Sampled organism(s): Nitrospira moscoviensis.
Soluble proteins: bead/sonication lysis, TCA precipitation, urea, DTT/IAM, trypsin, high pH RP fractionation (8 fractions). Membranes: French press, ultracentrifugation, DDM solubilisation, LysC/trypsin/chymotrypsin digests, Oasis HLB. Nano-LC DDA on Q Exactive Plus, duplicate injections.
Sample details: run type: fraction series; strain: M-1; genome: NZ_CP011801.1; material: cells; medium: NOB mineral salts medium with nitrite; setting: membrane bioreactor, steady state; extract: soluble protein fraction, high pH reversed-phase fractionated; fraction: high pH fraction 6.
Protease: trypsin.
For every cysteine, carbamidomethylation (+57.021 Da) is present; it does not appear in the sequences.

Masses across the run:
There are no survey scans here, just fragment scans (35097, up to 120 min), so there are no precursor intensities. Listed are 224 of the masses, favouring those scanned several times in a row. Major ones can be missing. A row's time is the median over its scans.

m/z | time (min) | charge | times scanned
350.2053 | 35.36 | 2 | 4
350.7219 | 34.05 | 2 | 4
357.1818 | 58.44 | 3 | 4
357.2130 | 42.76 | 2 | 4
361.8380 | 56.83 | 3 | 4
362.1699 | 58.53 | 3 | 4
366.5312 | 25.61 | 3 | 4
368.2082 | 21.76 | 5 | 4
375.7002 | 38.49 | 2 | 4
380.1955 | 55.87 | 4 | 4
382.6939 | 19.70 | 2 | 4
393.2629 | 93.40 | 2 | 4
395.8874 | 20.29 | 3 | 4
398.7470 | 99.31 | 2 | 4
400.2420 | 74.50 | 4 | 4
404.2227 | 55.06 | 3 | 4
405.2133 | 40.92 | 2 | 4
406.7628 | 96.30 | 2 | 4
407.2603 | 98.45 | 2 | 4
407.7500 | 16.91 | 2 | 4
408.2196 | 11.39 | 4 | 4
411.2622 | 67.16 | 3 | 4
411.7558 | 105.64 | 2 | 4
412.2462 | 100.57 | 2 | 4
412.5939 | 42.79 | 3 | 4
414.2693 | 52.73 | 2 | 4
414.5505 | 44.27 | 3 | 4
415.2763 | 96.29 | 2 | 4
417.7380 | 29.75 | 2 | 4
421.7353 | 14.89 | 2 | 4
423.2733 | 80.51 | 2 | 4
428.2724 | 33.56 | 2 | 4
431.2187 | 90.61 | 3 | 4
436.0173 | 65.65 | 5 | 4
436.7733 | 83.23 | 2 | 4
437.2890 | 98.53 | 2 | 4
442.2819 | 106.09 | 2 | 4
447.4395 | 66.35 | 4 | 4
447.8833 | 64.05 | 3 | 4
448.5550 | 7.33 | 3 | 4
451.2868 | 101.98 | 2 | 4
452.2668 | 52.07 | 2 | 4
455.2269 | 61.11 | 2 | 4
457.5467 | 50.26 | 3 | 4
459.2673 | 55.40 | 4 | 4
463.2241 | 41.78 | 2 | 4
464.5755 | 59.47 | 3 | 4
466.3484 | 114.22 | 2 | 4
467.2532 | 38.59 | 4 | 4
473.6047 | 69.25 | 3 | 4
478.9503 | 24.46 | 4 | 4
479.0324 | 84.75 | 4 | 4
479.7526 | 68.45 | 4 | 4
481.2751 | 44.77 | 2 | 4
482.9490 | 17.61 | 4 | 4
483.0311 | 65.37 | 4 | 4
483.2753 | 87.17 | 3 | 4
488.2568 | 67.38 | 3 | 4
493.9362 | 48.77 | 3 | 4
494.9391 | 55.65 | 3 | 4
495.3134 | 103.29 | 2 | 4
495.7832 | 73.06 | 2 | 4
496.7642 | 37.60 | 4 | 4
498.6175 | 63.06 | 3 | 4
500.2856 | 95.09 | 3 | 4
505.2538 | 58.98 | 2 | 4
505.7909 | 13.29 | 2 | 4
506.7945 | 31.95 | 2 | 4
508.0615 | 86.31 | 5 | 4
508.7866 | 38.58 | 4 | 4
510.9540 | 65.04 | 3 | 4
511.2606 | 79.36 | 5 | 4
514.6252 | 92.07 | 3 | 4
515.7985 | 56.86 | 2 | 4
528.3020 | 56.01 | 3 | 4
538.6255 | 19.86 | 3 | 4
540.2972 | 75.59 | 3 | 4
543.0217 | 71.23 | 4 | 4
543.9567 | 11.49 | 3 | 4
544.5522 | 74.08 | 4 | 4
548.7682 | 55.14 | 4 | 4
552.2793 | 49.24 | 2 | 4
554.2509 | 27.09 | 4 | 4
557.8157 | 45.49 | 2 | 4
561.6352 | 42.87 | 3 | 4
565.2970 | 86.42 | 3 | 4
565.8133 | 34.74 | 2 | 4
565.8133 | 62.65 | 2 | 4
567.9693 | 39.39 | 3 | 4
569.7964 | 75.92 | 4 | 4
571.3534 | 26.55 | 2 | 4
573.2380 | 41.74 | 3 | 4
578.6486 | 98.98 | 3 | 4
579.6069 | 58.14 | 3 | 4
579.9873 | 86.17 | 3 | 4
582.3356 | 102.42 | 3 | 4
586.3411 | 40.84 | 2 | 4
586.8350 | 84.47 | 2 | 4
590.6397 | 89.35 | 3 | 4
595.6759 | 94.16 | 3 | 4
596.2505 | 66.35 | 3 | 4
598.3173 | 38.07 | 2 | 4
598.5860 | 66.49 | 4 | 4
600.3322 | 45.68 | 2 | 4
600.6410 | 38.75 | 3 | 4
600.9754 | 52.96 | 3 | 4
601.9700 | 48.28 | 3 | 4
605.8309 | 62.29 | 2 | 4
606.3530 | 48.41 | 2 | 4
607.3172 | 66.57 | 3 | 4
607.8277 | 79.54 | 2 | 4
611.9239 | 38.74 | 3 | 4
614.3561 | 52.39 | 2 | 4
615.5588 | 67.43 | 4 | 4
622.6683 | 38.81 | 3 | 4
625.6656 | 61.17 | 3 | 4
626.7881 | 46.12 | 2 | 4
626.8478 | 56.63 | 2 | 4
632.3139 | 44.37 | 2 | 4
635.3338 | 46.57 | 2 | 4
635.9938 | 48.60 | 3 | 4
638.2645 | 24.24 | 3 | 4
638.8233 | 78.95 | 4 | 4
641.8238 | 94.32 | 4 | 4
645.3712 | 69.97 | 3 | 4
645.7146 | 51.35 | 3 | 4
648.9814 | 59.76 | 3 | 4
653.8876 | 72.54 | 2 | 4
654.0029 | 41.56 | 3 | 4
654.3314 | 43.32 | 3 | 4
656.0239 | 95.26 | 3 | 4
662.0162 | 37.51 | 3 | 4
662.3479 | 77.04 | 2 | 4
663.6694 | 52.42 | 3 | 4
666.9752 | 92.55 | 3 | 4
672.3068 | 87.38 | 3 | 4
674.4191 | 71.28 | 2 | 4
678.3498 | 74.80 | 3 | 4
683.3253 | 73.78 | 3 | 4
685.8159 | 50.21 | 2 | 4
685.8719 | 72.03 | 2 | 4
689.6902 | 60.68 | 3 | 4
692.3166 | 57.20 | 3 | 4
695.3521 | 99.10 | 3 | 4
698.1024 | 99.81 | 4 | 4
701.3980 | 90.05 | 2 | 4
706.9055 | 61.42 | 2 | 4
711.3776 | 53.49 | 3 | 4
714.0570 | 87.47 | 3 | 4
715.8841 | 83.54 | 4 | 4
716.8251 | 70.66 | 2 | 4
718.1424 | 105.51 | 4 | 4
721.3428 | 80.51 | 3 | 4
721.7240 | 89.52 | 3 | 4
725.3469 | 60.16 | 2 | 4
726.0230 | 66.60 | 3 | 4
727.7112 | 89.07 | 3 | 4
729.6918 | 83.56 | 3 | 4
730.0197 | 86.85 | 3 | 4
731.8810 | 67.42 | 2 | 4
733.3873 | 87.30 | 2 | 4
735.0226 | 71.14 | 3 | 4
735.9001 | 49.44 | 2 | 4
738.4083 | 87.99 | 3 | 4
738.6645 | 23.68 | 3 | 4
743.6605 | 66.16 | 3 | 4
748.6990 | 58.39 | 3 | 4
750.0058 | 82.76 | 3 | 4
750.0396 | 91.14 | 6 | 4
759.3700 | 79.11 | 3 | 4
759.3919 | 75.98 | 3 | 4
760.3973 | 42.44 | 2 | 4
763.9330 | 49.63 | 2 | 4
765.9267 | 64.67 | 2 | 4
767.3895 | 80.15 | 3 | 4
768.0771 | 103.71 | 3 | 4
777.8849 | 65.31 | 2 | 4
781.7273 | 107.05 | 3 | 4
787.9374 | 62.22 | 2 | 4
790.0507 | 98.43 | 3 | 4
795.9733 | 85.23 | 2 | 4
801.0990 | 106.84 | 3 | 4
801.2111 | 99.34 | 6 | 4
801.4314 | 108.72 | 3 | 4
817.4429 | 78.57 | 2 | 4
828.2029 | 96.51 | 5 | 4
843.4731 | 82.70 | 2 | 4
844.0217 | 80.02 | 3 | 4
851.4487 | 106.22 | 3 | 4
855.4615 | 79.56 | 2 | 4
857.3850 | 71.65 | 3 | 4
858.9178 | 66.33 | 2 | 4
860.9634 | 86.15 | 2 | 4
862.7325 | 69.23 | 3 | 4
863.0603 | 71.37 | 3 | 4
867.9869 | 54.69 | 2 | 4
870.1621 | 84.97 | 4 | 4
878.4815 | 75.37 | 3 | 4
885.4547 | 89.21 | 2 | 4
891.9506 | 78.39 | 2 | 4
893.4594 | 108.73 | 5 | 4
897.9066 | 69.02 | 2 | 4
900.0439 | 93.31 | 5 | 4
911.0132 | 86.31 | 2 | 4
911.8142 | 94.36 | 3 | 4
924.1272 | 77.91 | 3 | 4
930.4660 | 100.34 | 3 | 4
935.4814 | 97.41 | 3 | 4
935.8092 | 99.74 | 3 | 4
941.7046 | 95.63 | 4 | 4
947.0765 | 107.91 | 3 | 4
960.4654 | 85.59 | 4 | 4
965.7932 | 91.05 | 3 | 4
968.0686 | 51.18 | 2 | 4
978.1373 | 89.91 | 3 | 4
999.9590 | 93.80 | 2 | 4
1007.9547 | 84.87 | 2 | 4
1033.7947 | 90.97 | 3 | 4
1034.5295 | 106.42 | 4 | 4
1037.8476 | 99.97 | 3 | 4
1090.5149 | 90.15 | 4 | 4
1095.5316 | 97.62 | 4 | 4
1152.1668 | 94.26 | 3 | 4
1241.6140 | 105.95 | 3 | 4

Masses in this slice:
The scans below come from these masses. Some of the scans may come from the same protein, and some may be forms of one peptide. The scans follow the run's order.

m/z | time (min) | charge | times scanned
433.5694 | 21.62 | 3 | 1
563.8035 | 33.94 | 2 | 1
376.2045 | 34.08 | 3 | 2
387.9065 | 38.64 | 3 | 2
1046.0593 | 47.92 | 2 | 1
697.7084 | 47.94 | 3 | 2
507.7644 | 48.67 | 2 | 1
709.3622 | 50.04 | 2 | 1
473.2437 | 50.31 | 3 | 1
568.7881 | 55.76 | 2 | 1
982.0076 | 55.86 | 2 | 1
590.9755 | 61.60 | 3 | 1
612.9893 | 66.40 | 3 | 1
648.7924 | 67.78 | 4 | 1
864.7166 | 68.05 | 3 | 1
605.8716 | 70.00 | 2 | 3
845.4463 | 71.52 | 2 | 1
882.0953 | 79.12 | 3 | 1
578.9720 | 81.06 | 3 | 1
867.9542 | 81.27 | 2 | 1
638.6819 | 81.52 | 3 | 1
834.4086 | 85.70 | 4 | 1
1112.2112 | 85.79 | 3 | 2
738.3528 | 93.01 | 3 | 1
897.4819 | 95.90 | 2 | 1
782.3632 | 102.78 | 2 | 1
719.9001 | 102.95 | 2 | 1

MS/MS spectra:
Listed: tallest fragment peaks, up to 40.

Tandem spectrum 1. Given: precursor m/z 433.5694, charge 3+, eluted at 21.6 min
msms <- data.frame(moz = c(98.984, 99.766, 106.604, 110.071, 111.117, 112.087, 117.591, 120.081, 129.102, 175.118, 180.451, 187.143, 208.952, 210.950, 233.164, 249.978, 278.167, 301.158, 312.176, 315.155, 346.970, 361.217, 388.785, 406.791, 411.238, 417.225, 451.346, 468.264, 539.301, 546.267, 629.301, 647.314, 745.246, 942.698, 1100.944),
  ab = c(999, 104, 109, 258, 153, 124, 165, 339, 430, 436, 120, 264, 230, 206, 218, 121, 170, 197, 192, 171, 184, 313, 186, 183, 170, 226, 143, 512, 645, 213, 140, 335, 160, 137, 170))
Proposed peptide: RLM[+15.9949]ETLAGVHR, 0.99
Protein: Putative Fe-S oxidoreductase (NITMOv2_4340, A0A0K2GIF4)
Interpreted peaks:
imm. H	110.07
imm. R-NH3	112.09
y1	175.12
y2	312.18
b5-H2O^2	315.16
b3	417.23
y4	468.26
y5	539.30
b4	546.27
b5-H2O	629.30
b5	647.31

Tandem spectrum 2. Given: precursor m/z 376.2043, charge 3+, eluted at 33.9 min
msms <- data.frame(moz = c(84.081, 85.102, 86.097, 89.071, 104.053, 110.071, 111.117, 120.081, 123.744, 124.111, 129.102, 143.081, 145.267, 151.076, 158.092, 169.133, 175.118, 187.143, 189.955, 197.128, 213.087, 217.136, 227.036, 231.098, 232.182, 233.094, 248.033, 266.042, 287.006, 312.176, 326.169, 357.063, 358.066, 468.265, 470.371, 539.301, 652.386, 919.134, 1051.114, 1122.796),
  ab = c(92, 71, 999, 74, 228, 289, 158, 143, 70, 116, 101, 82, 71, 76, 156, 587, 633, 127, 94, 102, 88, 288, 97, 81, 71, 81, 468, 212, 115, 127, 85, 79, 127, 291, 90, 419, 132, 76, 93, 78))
Against scan 1, the neutral mass is about 172.10 Da lighter. Recurring here: that scan's y1, y2, y4 and y5.
Proposed peptide: LMETLAGVHR, 0.99
Protein: Putative Fe-S oxidoreductase (NITMOv2_4340, A0A0K2GIF4)
Interpreted peaks:
imm. L/I	86.10
imm. M	104.05
imm. H	110.07
y1-NH3	158.09
y1	175.12
internal-ET-H2O	213.09
a2	217.14
internal-ET	231.10
y2	312.18
y4	468.27
y5	539.30
y6	652.39

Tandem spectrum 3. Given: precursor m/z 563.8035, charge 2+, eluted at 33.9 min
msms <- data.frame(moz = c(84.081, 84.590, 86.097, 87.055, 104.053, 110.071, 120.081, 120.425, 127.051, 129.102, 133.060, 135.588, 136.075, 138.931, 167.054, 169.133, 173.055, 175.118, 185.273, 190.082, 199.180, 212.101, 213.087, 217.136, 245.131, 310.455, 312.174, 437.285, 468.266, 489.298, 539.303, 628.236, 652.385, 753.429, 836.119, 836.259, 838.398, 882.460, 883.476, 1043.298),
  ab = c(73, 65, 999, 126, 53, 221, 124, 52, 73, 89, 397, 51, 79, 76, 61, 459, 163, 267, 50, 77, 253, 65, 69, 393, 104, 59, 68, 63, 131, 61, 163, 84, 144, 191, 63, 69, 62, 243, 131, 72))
The same neutral mass as scan 2, at another charge and at about the same time. Shared peaks include that scan's y1, y2, y4, y5 and y6.
Proposed peptide: LMETLAGVHR, 0.99
Protein: Putative Fe-S oxidoreductase (NITMOv2_4340, A0A0K2GIF4)
Interpreted peaks:
imm. L/I	86.10
imm. M	104.05
imm. H	110.07
y1	175.12
a2	217.14
b2	245.13
y2	312.17
y4	468.27
y5	539.30
y6	652.39
y7	753.43
y8	882.46

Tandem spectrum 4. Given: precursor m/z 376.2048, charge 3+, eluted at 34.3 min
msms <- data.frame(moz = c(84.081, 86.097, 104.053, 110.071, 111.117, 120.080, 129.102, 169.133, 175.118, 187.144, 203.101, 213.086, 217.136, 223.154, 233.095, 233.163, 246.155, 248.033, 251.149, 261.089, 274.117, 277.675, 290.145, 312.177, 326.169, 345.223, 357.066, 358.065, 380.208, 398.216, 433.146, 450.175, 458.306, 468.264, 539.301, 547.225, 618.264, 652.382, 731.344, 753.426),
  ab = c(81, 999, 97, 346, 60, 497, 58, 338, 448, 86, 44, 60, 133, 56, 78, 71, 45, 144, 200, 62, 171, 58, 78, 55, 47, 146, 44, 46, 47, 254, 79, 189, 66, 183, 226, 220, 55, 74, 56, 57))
The same neutral mass as scan 3, at another charge and at about the same time. Shared peaks include that scan's y1, y2, y4, y5, y6 and y7.
Proposed peptide: LMETLAGVHR, 0.99
Protein: Putative Fe-S oxidoreductase (NITMOv2_4340, A0A0K2GIF4)
Interpreted peaks:
imm. L/I	86.10
imm. M	104.05
imm. H	110.07
y1	175.12
a2	217.14
internal-ME-CO	233.10
internal-ME	261.09
y2	312.18
y4	468.26
y5	539.30
y6	652.38
y7	753.43
Likely co-fragmented peptide: FLHLAPCDR, charge 3, m/z 376.86; its peaks: y2 290.15, b3 398.22, y3 450.18, y4 547.23, y5 618.26, y6 731.34

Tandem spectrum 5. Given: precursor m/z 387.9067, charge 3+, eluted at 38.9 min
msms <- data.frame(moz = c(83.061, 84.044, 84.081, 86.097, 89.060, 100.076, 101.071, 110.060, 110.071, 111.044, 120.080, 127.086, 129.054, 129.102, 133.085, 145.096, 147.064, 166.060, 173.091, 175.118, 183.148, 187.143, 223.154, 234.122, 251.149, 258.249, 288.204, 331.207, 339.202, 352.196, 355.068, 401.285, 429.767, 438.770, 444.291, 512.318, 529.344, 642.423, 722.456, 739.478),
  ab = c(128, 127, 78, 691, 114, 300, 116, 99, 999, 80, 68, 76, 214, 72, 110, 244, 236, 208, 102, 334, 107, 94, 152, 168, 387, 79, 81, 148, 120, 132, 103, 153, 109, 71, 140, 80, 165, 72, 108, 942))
Proposed peptide: ATLHPIQIIR, 0.99
Protein: Putative Fe-S oxidoreductase (NITMOv2_4340, A0A0K2GIF4)
Interpreted peaks:
imm. Q-NH3	84.04
imm. L/I	86.10
imm. Q	101.07
imm. H	110.07
a2	145.10
b2	173.09
y1	175.12
internal-LH-CO	223.15
internal-LH	251.15
y2	288.20
internal-PIQ	339.20
internal-TLH	352.20
y3	401.29
y7^2	438.77
y4-NH3	512.32
y4	529.34
y5	642.42
y6-NH3	722.46
y6	739.48

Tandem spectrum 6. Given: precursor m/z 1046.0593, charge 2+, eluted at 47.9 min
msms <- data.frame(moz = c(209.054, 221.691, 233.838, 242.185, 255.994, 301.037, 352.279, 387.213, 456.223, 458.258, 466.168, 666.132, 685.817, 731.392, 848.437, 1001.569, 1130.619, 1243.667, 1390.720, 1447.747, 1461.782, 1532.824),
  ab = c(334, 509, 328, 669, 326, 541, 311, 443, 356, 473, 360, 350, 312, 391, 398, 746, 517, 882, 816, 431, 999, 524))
Proposed peptide: LKTDTAAFNQGNLAETLRK, 0.90
Protein: Uncharacterized protein (NITMOv2_3174, A0A0K2GF39)
Interpreted peaks:
b2	242.19
b4	458.26
y13^2	731.39
b8	848.44
y9	1001.57
y11	1243.67
y12	1390.72
y13	1461.78
y14	1532.82

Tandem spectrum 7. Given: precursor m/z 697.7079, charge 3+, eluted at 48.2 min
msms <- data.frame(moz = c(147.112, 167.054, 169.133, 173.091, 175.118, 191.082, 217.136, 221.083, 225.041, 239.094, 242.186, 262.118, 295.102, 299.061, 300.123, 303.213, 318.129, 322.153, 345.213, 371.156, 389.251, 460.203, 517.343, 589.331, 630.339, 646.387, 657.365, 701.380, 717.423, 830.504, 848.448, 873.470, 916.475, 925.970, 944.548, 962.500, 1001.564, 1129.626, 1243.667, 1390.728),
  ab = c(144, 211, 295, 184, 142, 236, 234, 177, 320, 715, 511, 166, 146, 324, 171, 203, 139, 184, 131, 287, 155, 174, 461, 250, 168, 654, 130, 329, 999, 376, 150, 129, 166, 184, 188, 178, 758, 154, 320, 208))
The same neutral mass as scan 6, in a different charge state and at about the same time. Recurring here: that scan's b2, b8, y9, y11 and y12.
Proposed peptide: LKTDTAAFNQGNLAETLRK, 0.99
Protein: Uncharacterized protein (NITMOv2_3174, A0A0K2GF39)
Interpreted peaks:
y1	147.11
internal-TA	173.09
b2	242.19
internal-FN	262.12
y2	303.21
internal-TDT	318.13
y4	517.34
b6	630.34
y5	646.39
b7	701.38
y6	717.42
y7	830.50
b8	848.45
y17-H2O^2	916.48
y8	944.55
b9	962.50
y9	1001.56
y10	1129.63
y11	1243.67
y12	1390.73

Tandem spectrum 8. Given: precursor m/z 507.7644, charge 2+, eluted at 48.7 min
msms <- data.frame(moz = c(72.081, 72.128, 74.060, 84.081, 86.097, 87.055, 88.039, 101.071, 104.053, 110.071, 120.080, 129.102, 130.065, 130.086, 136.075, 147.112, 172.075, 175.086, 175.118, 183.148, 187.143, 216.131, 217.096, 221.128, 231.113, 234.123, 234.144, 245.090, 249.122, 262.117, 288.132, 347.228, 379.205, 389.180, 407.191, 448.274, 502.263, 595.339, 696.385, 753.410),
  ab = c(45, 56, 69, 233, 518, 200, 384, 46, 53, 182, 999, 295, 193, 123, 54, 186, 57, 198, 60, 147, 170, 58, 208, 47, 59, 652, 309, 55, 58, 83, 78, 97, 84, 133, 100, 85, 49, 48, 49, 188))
Proposed peptide: NFGTFTISK, 0.99
Protein: HU, DNA-binding transcriptional regulator, beta subunit (hupB, A0A0K2G735)
Interpreted peaks:
imm. T	74.06
imm. K-NH3	84.08
imm. L/I	86.10
a1	87.06
imm. F	120.08
y1-H2O	129.10
y1-NH3	130.09
y1	147.11
y2-H2O	216.13
internal-TF-CO	221.13
internal-TF-H2O	231.11
a2	234.12
y2	234.14
b2-NH3	245.09
internal-TF	249.12
b2	262.12
y3	347.23
internal-GTFT	407.19
y4	448.27
y5	595.34
y6	696.39
y7	753.41

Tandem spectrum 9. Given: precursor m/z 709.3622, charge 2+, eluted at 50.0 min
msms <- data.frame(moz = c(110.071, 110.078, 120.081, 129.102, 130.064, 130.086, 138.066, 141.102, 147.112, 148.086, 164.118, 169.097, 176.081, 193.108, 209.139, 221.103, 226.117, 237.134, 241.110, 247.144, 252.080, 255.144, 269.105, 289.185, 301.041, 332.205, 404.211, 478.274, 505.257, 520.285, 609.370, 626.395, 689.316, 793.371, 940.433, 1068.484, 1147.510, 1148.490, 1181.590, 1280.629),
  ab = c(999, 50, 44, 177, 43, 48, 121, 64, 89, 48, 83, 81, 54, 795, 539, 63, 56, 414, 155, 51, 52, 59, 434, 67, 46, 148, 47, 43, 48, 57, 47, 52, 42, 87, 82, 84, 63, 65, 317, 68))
Proposed peptide: HVLQFSGETFPR, 0.90
Protein: Putative Fe-S oxidoreductase (NITMOv2_4340, A0A0K2GIF4)
Interpreted peaks:
imm. H	110.07
imm. F	120.08
a2	209.14
b2	237.13
y2-NH3	255.14
b3-H2O	332.21
b4	478.27
y4	520.29
y6-NH3	689.32
y7	793.37
y10	1181.59

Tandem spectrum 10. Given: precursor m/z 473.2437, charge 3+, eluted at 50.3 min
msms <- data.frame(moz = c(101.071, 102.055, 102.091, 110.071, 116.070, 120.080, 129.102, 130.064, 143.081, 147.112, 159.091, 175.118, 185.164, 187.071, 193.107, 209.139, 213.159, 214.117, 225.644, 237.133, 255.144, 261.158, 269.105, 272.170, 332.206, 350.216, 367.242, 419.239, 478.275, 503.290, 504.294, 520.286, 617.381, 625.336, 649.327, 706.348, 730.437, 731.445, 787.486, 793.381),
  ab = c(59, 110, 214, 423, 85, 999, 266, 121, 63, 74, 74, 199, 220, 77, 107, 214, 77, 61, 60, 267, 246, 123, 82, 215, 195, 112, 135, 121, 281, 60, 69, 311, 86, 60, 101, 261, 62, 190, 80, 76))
The same neutral mass as scan 9, in a different charge state and at about the same time. Shared peaks include that scan's b2, b4, y4 and y7.
Proposed peptide: HVLQFSGETFPR, 0.99
Protein: Putative Fe-S oxidoreductase (NITMOv2_4340, A0A0K2GIF4)
Interpreted peaks:
imm. Q	101.07
imm. E	102.06
imm. H	110.07
imm. F	120.08
y1	175.12
internal-VL-CO	185.16
internal-GE	187.07
a2	209.14
internal-VL	213.16
b2	237.13
y2-NH3	255.14
y2	272.17
b3-H2O	332.21
b3	350.22
y3	419.24
b4	478.28
y4	520.29
b5	625.34
y5	649.33
y6	706.35
y7	793.38

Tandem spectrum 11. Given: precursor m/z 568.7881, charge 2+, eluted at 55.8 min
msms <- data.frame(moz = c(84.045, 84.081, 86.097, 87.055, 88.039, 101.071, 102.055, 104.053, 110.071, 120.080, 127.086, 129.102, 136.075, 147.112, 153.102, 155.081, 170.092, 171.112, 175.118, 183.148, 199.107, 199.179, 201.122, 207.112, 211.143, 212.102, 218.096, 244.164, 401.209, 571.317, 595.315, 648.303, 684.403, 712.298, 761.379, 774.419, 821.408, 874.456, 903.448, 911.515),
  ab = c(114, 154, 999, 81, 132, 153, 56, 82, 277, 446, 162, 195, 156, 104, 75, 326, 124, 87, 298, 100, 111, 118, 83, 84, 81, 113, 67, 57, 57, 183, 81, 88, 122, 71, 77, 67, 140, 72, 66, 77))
Proposed peptide: TPLLGDFM[+15.9949]AR, 0.90
Protein: Putative Quinol-cytochrome c reductase, cytochrome b subunit (NITMOv2_0735, A0A0K2G872)
Interpreted peaks:
imm. L/I	86.10
imm. D	88.04
imm. M	104.05
imm. F	120.08
a2	171.11
y1	175.12
b2	199.11
y6	712.30

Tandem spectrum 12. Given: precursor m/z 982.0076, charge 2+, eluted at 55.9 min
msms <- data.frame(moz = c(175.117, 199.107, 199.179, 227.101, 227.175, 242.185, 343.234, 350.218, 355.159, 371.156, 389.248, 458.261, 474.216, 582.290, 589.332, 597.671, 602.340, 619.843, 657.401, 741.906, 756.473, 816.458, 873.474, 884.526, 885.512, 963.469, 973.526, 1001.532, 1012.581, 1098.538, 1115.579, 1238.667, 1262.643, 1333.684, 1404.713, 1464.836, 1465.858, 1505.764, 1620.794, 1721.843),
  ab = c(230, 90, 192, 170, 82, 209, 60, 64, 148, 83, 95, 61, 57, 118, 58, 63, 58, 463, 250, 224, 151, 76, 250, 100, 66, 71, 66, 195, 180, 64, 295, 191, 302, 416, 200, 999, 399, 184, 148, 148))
Against scan 7, this peptide measures about 128.10 Da lighter. The peaks in common include scan 7's b2. Shifted by that mass: that scan's y2 to 175.12 (y1 here), y4 to 389.25 (y3 here), y6 to 589.33 (y5 here), y8 to 816.46 (y7 here), y9 to 873.47 (y8 here).
Proposed peptide: LKTDTAAFNQGNLAETLR, 0.99
Protein: Uncharacterized protein (NITMOv2_3174, A0A0K2GF39)
Interpreted peaks:
y1	175.12
b2	242.19
b3	343.23
y3	389.25
b4	458.26
y5	589.33
y7	816.46
y8	873.47
y9	1001.53
y10-NH3	1098.54
y10	1115.58
y11	1262.64
y12	1333.68
y13	1404.71
y14	1505.76
y15	1620.79
y16	1721.84

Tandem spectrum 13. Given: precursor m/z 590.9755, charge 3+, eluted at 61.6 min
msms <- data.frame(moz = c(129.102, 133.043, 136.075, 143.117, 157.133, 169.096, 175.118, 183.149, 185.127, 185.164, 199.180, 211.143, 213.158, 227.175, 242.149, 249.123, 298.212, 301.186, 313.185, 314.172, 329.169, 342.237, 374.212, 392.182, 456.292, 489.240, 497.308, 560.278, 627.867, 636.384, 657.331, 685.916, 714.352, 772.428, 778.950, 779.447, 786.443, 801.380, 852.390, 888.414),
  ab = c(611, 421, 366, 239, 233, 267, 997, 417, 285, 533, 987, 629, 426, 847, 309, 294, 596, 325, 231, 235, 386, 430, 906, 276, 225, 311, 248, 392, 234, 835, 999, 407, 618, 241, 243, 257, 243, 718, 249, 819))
Proposed peptide: ILALGAACLSSGPADAQR, 0.99
Protein: Uncharacterized protein (NITMOv2_2063, A0A0K2GC07)
Interpreted peaks:
imm. C(cam)	133.04
internal-LA-CO	157.13
internal-PA	169.10
y1	175.12
internal-LA	185.13
a2	199.18
b2	227.18
internal-ALG	242.15
b3	298.21
internal-ALGA	313.19
y6^2	329.17
y3	374.21
y4	489.24
y5	560.28
y6	657.33
y7	714.35
y8	801.38
y9	888.41

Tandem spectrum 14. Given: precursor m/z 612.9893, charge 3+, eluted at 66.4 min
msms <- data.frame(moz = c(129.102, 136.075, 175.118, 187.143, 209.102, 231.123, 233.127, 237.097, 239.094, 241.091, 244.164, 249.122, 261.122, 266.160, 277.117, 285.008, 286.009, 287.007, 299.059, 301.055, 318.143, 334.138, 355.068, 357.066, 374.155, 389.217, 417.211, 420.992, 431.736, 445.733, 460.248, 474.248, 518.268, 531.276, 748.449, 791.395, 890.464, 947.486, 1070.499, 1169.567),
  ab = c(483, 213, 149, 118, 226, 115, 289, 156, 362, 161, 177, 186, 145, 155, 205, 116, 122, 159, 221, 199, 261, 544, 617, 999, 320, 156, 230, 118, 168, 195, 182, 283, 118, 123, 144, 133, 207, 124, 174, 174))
Proposed peptide: ITDPLKVYQNFQSQR, 0.90
Protein: Protein HflC (hflC, A0A0K2GHW4)
Interpreted peaks:
imm. Y	136.08
y1	175.12
a2	187.14
y4	518.27
y8	1070.50
y9	1169.57

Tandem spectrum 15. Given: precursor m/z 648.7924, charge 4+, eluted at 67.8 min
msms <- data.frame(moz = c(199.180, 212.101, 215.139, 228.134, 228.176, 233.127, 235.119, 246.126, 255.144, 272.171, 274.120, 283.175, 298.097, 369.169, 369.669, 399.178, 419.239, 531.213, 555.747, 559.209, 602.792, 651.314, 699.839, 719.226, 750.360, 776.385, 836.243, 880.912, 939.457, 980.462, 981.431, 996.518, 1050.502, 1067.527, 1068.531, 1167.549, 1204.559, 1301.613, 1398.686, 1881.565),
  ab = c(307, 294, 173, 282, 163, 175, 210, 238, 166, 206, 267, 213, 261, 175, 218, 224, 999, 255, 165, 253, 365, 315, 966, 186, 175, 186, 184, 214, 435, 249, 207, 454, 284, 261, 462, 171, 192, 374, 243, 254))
Proposed peptide: LCFNHCPYTPPHQYELDFPR at M+1, 0.95
Protein: Putative Fe-S oxidoreductase (NITMOv2_4340, A0A0K2GIF4)
Interpreted peaks:
internal-PH	235.12
a2	246.13
y2-NH3	255.14
y2	272.17
b2	274.12
internal-HC	298.10
internal-FNH	399.18
y3	419.24
internal-CFNH	559.21
y9^2	602.79
y10^2	651.31
y11^2	699.84
y12^2	750.36
y6	776.39
y7	939.46
y8-NH3	1050.50
y8	1067.53
y8+i	1068.53
y9	1204.56
y10	1301.61
y11	1398.69

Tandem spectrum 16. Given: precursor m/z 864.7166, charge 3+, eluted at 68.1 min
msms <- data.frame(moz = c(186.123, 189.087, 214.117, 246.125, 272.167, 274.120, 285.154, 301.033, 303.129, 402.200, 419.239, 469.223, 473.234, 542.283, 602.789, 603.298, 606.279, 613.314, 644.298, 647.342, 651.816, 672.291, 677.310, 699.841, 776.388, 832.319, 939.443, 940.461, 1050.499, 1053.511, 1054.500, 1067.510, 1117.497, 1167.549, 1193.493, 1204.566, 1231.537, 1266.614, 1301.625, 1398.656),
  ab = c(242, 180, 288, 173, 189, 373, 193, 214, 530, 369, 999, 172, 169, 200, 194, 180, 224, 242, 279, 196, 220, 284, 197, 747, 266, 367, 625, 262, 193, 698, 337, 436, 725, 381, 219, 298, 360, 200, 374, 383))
Proposed peptide: LCFNHCPYTPPHQYELDFPR at M+1, 0.99
Protein: Putative Fe-S oxidoreductase (NITMOv2_4340, A0A0K2GIF4)
Interpreted peaks:
a2	246.13
y2	272.17
b2	274.12
y3	419.24
internal-LDFP	473.23
y9^2	602.79
a5	644.30
y5	647.34
b5	672.29
y11^2	699.84
y6	776.39
b6	832.32
y7	939.44
y8-NH3	1050.50
y8	1067.51
b9	1193.49
y9	1204.57
y10	1301.63
y11	1398.66

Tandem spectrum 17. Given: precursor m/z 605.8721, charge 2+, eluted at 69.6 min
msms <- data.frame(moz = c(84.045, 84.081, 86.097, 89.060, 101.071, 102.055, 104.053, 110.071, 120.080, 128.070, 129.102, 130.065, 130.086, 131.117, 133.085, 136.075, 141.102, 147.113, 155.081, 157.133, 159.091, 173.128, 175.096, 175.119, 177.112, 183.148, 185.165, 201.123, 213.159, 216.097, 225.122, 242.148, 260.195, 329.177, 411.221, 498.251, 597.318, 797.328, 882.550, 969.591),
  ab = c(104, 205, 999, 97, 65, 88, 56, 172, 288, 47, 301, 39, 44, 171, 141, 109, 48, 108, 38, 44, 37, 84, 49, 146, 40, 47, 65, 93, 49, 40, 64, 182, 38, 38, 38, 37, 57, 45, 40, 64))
Proposed peptide: LQSPLAEVILK, 0.90
Protein: Uncharacterized protein (NITMOv2_3174, A0A0K2GF39)
Interpreted peaks:
imm. E-H2O	84.05
imm. K-NH3	84.08
imm. L/I	86.10
imm. Q	101.07
imm. E	102.06
y1-H2O	129.10
y1-NH3	130.09
y1	147.11
b2-NH3	225.12
b2	242.15
y2	260.20
b3	329.18
internal-PLAE	411.22
y8	882.55
y9	969.59

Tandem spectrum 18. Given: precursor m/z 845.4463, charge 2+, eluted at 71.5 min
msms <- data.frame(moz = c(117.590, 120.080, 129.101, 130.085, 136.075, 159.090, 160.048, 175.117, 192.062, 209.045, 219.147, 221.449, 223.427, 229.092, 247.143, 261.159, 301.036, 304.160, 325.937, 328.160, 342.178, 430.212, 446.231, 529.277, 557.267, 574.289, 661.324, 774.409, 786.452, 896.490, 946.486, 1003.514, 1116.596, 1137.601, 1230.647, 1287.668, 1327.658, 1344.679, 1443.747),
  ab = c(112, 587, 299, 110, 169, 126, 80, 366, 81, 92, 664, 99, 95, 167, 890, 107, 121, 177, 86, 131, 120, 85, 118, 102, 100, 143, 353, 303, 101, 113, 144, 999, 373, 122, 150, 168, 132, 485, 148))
Proposed peptide: VFVGGNLGTALSQAAER, 0.99
Protein: UDP-N-acetylmuramoylalanine--D-glutamate ligase (murD, A0A0K2G7V7)
Interpreted peaks:
imm. F	120.08
y1	175.12
a2	219.15
internal-GGN	229.09
b2	247.14
y2	304.16
internal-VGGN	328.16
internal-GGNL	342.18
y4	446.23
b6-NH3	557.27
b6	574.29
y6	661.32
y7	774.41
y9	946.49
y10	1003.51
b12	1116.60
y12	1230.65
y13	1287.67
y14-NH3	1327.66
y14	1344.68
y15	1443.75

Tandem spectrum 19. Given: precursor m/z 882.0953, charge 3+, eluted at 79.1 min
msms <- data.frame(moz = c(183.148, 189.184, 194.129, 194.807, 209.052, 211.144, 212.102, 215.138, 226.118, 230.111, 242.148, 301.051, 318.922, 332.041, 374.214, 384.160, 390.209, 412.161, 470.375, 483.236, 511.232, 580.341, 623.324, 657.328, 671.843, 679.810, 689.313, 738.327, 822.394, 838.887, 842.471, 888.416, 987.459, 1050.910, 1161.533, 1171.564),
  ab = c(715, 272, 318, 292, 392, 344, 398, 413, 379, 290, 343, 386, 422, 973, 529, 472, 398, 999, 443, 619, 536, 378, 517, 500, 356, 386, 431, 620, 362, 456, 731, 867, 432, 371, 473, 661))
Compared with scan 13, this peptide measures about 873.36 Da heavier. Shared peaks include that scan's y3, y6 and y9. Moved by the same mass: that scan's b3 to 1171.56 (b10 here).
Proposed peptide: LAEECDRILALGAACLSSGPADAQR, 0.90
Protein: Uncharacterized protein (NITMOv2_2063, A0A0K2GC07)
Interpreted peaks:
internal-GPA	226.12
internal-ALG	242.15
y3	374.21
y6	657.33
b15^2	822.39
y9	888.42
b8	987.46
y11	1161.53
b10	1171.56

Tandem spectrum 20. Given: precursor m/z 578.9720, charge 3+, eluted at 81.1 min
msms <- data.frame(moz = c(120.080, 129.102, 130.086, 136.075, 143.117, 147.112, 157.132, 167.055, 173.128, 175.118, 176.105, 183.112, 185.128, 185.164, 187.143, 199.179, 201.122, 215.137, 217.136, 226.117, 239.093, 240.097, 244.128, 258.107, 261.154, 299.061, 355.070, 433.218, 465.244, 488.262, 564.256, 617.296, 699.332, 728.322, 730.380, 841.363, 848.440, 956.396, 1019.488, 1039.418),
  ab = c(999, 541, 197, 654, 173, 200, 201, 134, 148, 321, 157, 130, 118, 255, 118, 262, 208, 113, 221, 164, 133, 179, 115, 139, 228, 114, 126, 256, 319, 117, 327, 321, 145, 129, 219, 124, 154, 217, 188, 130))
Proposed peptide: STTVTLIGTMLEQQGR, 0.90
Protein: UDP-N-acetylmuramoylalanine--D-glutamate ligase (murD, A0A0K2G7V7)
Interpreted peaks:
y1	175.12
y5	617.30
y6	730.38
y9	1019.49
Likely co-fragmented peptide: RFEMYNDTVLGFNK, charge 3, m/z 578.61; its peaks: y1 147.11, y2 261.15, b3 433.22, y4 465.24, b4 564.26, b6 841.36

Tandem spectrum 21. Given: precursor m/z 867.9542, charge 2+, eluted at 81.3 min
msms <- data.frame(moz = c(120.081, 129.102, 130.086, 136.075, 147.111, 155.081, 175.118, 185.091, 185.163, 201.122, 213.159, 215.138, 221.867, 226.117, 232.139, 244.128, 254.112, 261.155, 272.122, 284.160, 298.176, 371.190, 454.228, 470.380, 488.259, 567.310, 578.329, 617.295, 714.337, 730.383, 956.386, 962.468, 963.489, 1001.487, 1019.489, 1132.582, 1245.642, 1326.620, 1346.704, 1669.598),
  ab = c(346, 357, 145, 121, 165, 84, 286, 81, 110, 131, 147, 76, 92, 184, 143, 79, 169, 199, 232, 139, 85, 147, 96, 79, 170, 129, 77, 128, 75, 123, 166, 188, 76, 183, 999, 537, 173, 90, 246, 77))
The same neutral mass as scan 20, in a different charge state and at about the same time. The peaks in common include that scan's y1, y5, y6 and y9.
Proposed peptide: STTVTLIGTMLEQQGR, 0.99
Protein: UDP-N-acetylmuramoylalanine--D-glutamate ligase (murD, A0A0K2G7V7)
Interpreted peaks:
y1	175.12
internal-TV	201.12
internal-TL	215.14
y2	232.14
b3-H2O	272.12
b4-H2O	371.19
y4	488.26
y5	617.30
y6	730.38
y8	962.47
y9-H2O	1001.49
y9	1019.49
y10	1132.58
y11	1245.64
y12	1346.70

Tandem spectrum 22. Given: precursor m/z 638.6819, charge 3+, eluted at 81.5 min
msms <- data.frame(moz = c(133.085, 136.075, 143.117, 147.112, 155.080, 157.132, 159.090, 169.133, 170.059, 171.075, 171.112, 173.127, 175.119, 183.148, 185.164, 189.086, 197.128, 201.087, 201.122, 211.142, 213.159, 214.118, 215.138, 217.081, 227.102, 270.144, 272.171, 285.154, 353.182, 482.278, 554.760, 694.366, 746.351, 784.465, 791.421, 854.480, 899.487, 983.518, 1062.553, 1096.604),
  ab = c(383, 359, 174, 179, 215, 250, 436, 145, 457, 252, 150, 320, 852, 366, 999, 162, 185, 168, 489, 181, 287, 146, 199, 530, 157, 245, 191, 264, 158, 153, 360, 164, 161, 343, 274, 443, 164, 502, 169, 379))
Proposed peptide: unknown

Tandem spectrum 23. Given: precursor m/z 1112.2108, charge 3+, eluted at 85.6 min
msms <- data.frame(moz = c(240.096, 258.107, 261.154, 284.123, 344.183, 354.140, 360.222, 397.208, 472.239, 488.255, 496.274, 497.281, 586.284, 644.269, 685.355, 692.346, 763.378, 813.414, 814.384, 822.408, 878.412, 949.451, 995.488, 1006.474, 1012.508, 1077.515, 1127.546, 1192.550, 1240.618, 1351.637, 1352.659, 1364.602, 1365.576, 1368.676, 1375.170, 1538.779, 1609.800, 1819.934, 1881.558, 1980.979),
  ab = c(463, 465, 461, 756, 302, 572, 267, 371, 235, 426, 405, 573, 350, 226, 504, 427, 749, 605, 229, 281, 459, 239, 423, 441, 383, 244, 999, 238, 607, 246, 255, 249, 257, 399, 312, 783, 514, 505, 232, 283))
Proposed peptide: TIEQNPADLVASDCPLAGLQLDQAGASTHVGGK at M+1, 0.90
Protein: Putative Fe-S oxidoreductase (NITMOv2_4340, A0A0K2GIF4)
Interpreted peaks:
internal-EQ-H2O	240.10
internal-EQ	258.11
y3	261.15
internal-PAD	284.12
b3	344.18
y4	360.22
internal-PADL	397.21
b4	472.24
internal-PADLV	496.27
y5	497.28
b5	586.28
y7	685.36
y9	813.41
y11-NH3	995.49
y11	1012.51
y12	1127.55
y13	1240.62
y14-NH3	1351.64
y14	1368.68
y16	1538.78
y17	1609.80
y19	1819.93

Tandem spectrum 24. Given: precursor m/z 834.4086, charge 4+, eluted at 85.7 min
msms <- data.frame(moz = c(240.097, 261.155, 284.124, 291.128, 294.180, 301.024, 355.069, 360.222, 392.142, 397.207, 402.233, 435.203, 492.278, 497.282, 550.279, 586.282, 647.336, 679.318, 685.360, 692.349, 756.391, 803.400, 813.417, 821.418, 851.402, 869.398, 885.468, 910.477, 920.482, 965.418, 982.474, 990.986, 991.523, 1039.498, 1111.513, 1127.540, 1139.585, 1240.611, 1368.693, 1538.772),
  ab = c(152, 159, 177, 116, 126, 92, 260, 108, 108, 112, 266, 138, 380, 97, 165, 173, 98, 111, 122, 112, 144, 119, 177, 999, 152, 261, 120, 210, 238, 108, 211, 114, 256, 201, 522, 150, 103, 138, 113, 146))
Proposed peptide: TIEQNPADLVASDCPLAGLQLDQAGASTHVGGK at M+1, 0.90
Protein: Putative Fe-S oxidoreductase (NITMOv2_4340, A0A0K2GIF4)
Interpreted peaks:
y3	261.16
internal-PAD	284.12
y4	360.22
internal-PADL	397.21
y5	497.28
b5	586.28
y7	685.36
y8	756.39
y9	813.42
b8	869.40
y19^2	910.48
b9	982.47
y21-NH3^2	1039.50
y12	1127.54
y13	1240.61
y14	1368.69
y16	1538.77

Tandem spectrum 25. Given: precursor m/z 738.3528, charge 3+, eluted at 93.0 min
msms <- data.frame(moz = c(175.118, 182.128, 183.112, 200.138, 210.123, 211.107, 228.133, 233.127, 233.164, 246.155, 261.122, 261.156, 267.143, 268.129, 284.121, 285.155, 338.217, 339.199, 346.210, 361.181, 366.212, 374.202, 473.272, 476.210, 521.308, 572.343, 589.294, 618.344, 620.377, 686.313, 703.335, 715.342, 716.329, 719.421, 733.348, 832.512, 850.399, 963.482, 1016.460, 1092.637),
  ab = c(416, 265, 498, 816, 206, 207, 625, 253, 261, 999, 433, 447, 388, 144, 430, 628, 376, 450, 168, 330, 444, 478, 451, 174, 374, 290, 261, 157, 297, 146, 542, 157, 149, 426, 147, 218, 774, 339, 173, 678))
Proposed peptide: IFENQTPADYALFNLDDAR, 0.99
Protein: UDP-N-acetylmuramoylalanine--D-glutamate ligase (murD, A0A0K2G7V7)
Interpreted peaks:
y1	175.12
a2	233.16
y2	246.16
b2	261.16
internal-PAD	284.12
y3	361.18
y4	476.21
y5	589.29
y6-NH3	686.31
y6	703.34
b6-H2O	715.34
b6-NH3	716.33
b6	733.35
y7	850.40
y8	963.48
b9	1016.46
Likely co-fragmented peptide: QVGVPYIVVFLNK, charge 2, m/z 738.43; its peaks: b2 228.13, b3 285.16, y4 521.31, y5 620.38, y9 1092.64

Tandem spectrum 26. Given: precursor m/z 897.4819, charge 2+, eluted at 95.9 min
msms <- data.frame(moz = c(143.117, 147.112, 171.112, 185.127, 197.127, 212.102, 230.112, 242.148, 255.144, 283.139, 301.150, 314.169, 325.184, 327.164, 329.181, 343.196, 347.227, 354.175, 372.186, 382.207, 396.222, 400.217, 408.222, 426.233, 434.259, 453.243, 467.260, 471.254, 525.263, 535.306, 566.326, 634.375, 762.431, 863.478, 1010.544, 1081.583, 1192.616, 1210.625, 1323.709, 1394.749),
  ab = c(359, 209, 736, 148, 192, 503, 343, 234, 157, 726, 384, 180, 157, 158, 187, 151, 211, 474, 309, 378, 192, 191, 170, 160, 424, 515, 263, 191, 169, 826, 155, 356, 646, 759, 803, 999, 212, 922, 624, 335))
Proposed peptide: VAAGTALEAFTGAVTSSLK, 0.99
Protein: HU, DNA-binding transcriptional regulator, beta subunit (hupB, A0A0K2G735)
Interpreted peaks:
a2	143.12
y1	147.11
b2	171.11
internal-AL	185.13
internal-AGT-H2O	212.10
internal-AGT	230.11
b3	242.15
internal-AAGT	301.15
internal-ALE	314.17
internal-TGAV	329.18
internal-GTAL	343.20
y3	347.23
b5-H2O	382.21
b5	400.22
y4	434.26
b6-H2O	453.24
b6	471.25
y5	535.31
b7-H2O	566.33
y6	634.38
y8	762.43
y9	863.48
y10	1010.54
y11	1081.58
y12-H2O	1192.62
y12	1210.63
y13	1323.71
y14	1394.75

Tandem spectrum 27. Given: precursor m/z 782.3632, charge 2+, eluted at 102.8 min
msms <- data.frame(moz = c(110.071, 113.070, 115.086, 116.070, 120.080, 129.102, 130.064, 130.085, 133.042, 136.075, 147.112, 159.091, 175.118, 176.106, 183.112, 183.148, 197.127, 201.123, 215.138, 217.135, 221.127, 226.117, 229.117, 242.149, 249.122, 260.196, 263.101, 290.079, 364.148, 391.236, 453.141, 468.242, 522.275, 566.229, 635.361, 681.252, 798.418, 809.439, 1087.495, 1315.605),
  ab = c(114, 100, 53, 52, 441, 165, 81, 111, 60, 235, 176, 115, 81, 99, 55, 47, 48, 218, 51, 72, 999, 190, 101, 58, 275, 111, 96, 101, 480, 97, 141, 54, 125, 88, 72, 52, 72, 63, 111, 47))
Proposed peptide: TFDICEYLMMLK, 0.99
Protein: Putative Fe-S oxidoreductase (NITMOv2_4340, A0A0K2GIF4)
Interpreted peaks:
imm. F	120.08
y1-H2O	129.10
y1-NH3	130.09
imm. C(cam)	133.04
imm. Y	136.08
y1	147.11
internal-DI-CO	201.12
a2	221.13
internal-DI	229.12
b2	249.12
y2	260.20
internal-FD	263.10
internal-CE	290.08
b3	364.15
y3	391.24
internal-CEY	453.14
y4	522.28
internal-ICEY	566.23
y5	635.36
y6	798.42
y8	1087.50
y10	1315.61

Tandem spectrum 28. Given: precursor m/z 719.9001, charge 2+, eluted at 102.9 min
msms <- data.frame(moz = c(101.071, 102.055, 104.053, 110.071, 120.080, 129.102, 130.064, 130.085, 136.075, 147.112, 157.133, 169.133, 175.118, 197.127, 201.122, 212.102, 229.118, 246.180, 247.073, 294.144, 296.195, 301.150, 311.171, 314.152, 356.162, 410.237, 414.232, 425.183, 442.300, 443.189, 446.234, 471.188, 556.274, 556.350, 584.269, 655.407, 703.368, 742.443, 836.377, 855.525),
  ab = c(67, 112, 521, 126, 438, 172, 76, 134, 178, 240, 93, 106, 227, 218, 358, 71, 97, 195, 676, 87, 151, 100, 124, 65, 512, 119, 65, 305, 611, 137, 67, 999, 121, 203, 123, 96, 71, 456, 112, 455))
Proposed peptide: [-17.0265]-QLMDILSVNPVVK, 0.99
Protein: Uncharacterized protein (NITMOv2_2063, A0A0K2GC07)
Interpreted peaks:
imm. Q	101.07
imm. M	104.05
y1-H2O	129.10
y1-NH3	130.09
y1	147.11
a2	197.13
internal-LS	201.12
internal-NP	212.10
internal-DI	229.12
y2	246.18
internal-MD	247.07
internal-PVV	296.20
internal-SVN	301.15
internal-VNP	311.17
b3	356.16
internal-VNPV	410.24
internal-LSVN	414.23
y4	442.30
b4	471.19
a5	556.27
b5	584.27
y6	655.41
y7	742.44
y8	855.53

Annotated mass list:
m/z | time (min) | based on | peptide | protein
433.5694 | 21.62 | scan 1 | RLM[+15.9949]ETLAGVHR | Putative Fe-S oxidoreductase (A0A0K2GIF4)
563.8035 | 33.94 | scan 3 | LMETLAGVHR | Putative Fe-S oxidoreductase (A0A0K2GIF4)
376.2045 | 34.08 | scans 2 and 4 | LMETLAGVHR | Putative Fe-S oxidoreductase (A0A0K2GIF4)
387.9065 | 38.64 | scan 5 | ATLHPIQIIR | Putative Fe-S oxidoreductase (A0A0K2GIF4)
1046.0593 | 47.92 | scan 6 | LKTDTAAFNQGNLAETLRK | Uncharacterized protein (A0A0K2GF39)
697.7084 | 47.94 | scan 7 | LKTDTAAFNQGNLAETLRK | Uncharacterized protein (A0A0K2GF39)
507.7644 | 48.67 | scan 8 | NFGTFTISK | hupB
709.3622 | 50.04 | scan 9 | HVLQFSGETFPR | Putative Fe-S oxidoreductase (A0A0K2GIF4)
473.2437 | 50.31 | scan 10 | HVLQFSGETFPR | Putative Fe-S oxidoreductase (A0A0K2GIF4)
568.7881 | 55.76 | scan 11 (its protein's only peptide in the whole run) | TPLLGDFM[+15.9949]AR | Putative Quinol-cytochrome c reductase, cytochrome b subunit (A0A0K2G872) (rests on one peptide)
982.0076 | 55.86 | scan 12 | LKTDTAAFNQGNLAETLR | Uncharacterized protein (A0A0K2GF39)
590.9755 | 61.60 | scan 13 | ILALGAACLSSGPADAQR | Uncharacterized protein (A0A0K2GC07)
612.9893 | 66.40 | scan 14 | ITDPLKVYQNFQSQR | hflC
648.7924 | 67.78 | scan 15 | LCFNHCPYTPPHQYELDFPR at M+1 | Putative Fe-S oxidoreductase (A0A0K2GIF4)
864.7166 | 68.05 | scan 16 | LCFNHCPYTPPHQYELDFPR at M+1 | Putative Fe-S oxidoreductase (A0A0K2GIF4)
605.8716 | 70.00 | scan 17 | LQSPLAEVILK | Uncharacterized protein (A0A0K2GF39)
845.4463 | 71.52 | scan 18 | VFVGGNLGTALSQAAER | murD
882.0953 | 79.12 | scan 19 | LAEECDRILALGAACLSSGPADAQR | Uncharacterized protein (A0A0K2GC07)
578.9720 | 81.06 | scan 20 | STTVTLIGTMLEQQGR | murD
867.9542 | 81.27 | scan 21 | STTVTLIGTMLEQQGR | murD
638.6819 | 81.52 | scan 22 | unknown | -
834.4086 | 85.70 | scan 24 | TIEQNPADLVASDCPLAGLQLDQAGASTHVGGK at M+1 | Putative Fe-S oxidoreductase (A0A0K2GIF4)
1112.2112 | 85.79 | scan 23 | TIEQNPADLVASDCPLAGLQLDQAGASTHVGGK at M+1 | Putative Fe-S oxidoreductase (A0A0K2GIF4)
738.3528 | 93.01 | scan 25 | IFENQTPADYALFNLDDAR | murD
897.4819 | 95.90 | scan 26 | VAAGTALEAFTGAVTSSLK | hupB
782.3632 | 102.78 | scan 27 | TFDICEYLMMLK | Putative Fe-S oxidoreductase (A0A0K2GIF4)
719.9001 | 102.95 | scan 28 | [-17.0265]-QLMDILSVNPVVK | Uncharacterized protein (A0A0K2GC07)

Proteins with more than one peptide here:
- Scans 1, 2, 3, 4, 5, 9, 10, 15, 16, 23, 24 and 27: 7 peptides of Putative Fe-S oxidoreductase (NITMOv2_4340, A0A0K2GIF4). These scans cover residues 73-92, 142-152, 155-166, 287-298 and 375-417 of its 432 residues.
- Scans 6, 7, 12 and 17: 3 peptides of Uncharacterized protein (NITMOv2_3174, A0A0K2GF39). These scans cover residues 40-58 and 76-86 of its 89 residues.
- Scans 8 and 26: 2 peptides of HU, DNA-binding transcriptional regulator, beta subunit (hupB, A0A0K2G735). These scans cover residues 19-37 and 46-54 of its 90 residues.
- Scans 13, 19 and 28: 3 peptides of Uncharacterized protein (NITMOv2_2063, A0A0K2GC07). These scans cover residues 53-65 and 68-92 of its 121 residues.
- Scans 18, 20, 21 and 25: 3 peptides of UDP-N-acetylmuramoylalanine--D-glutamate ligase (murD, A0A0K2G7V7). These scans cover residues 126-141, 143-159 and 221-239 of its 468 residues.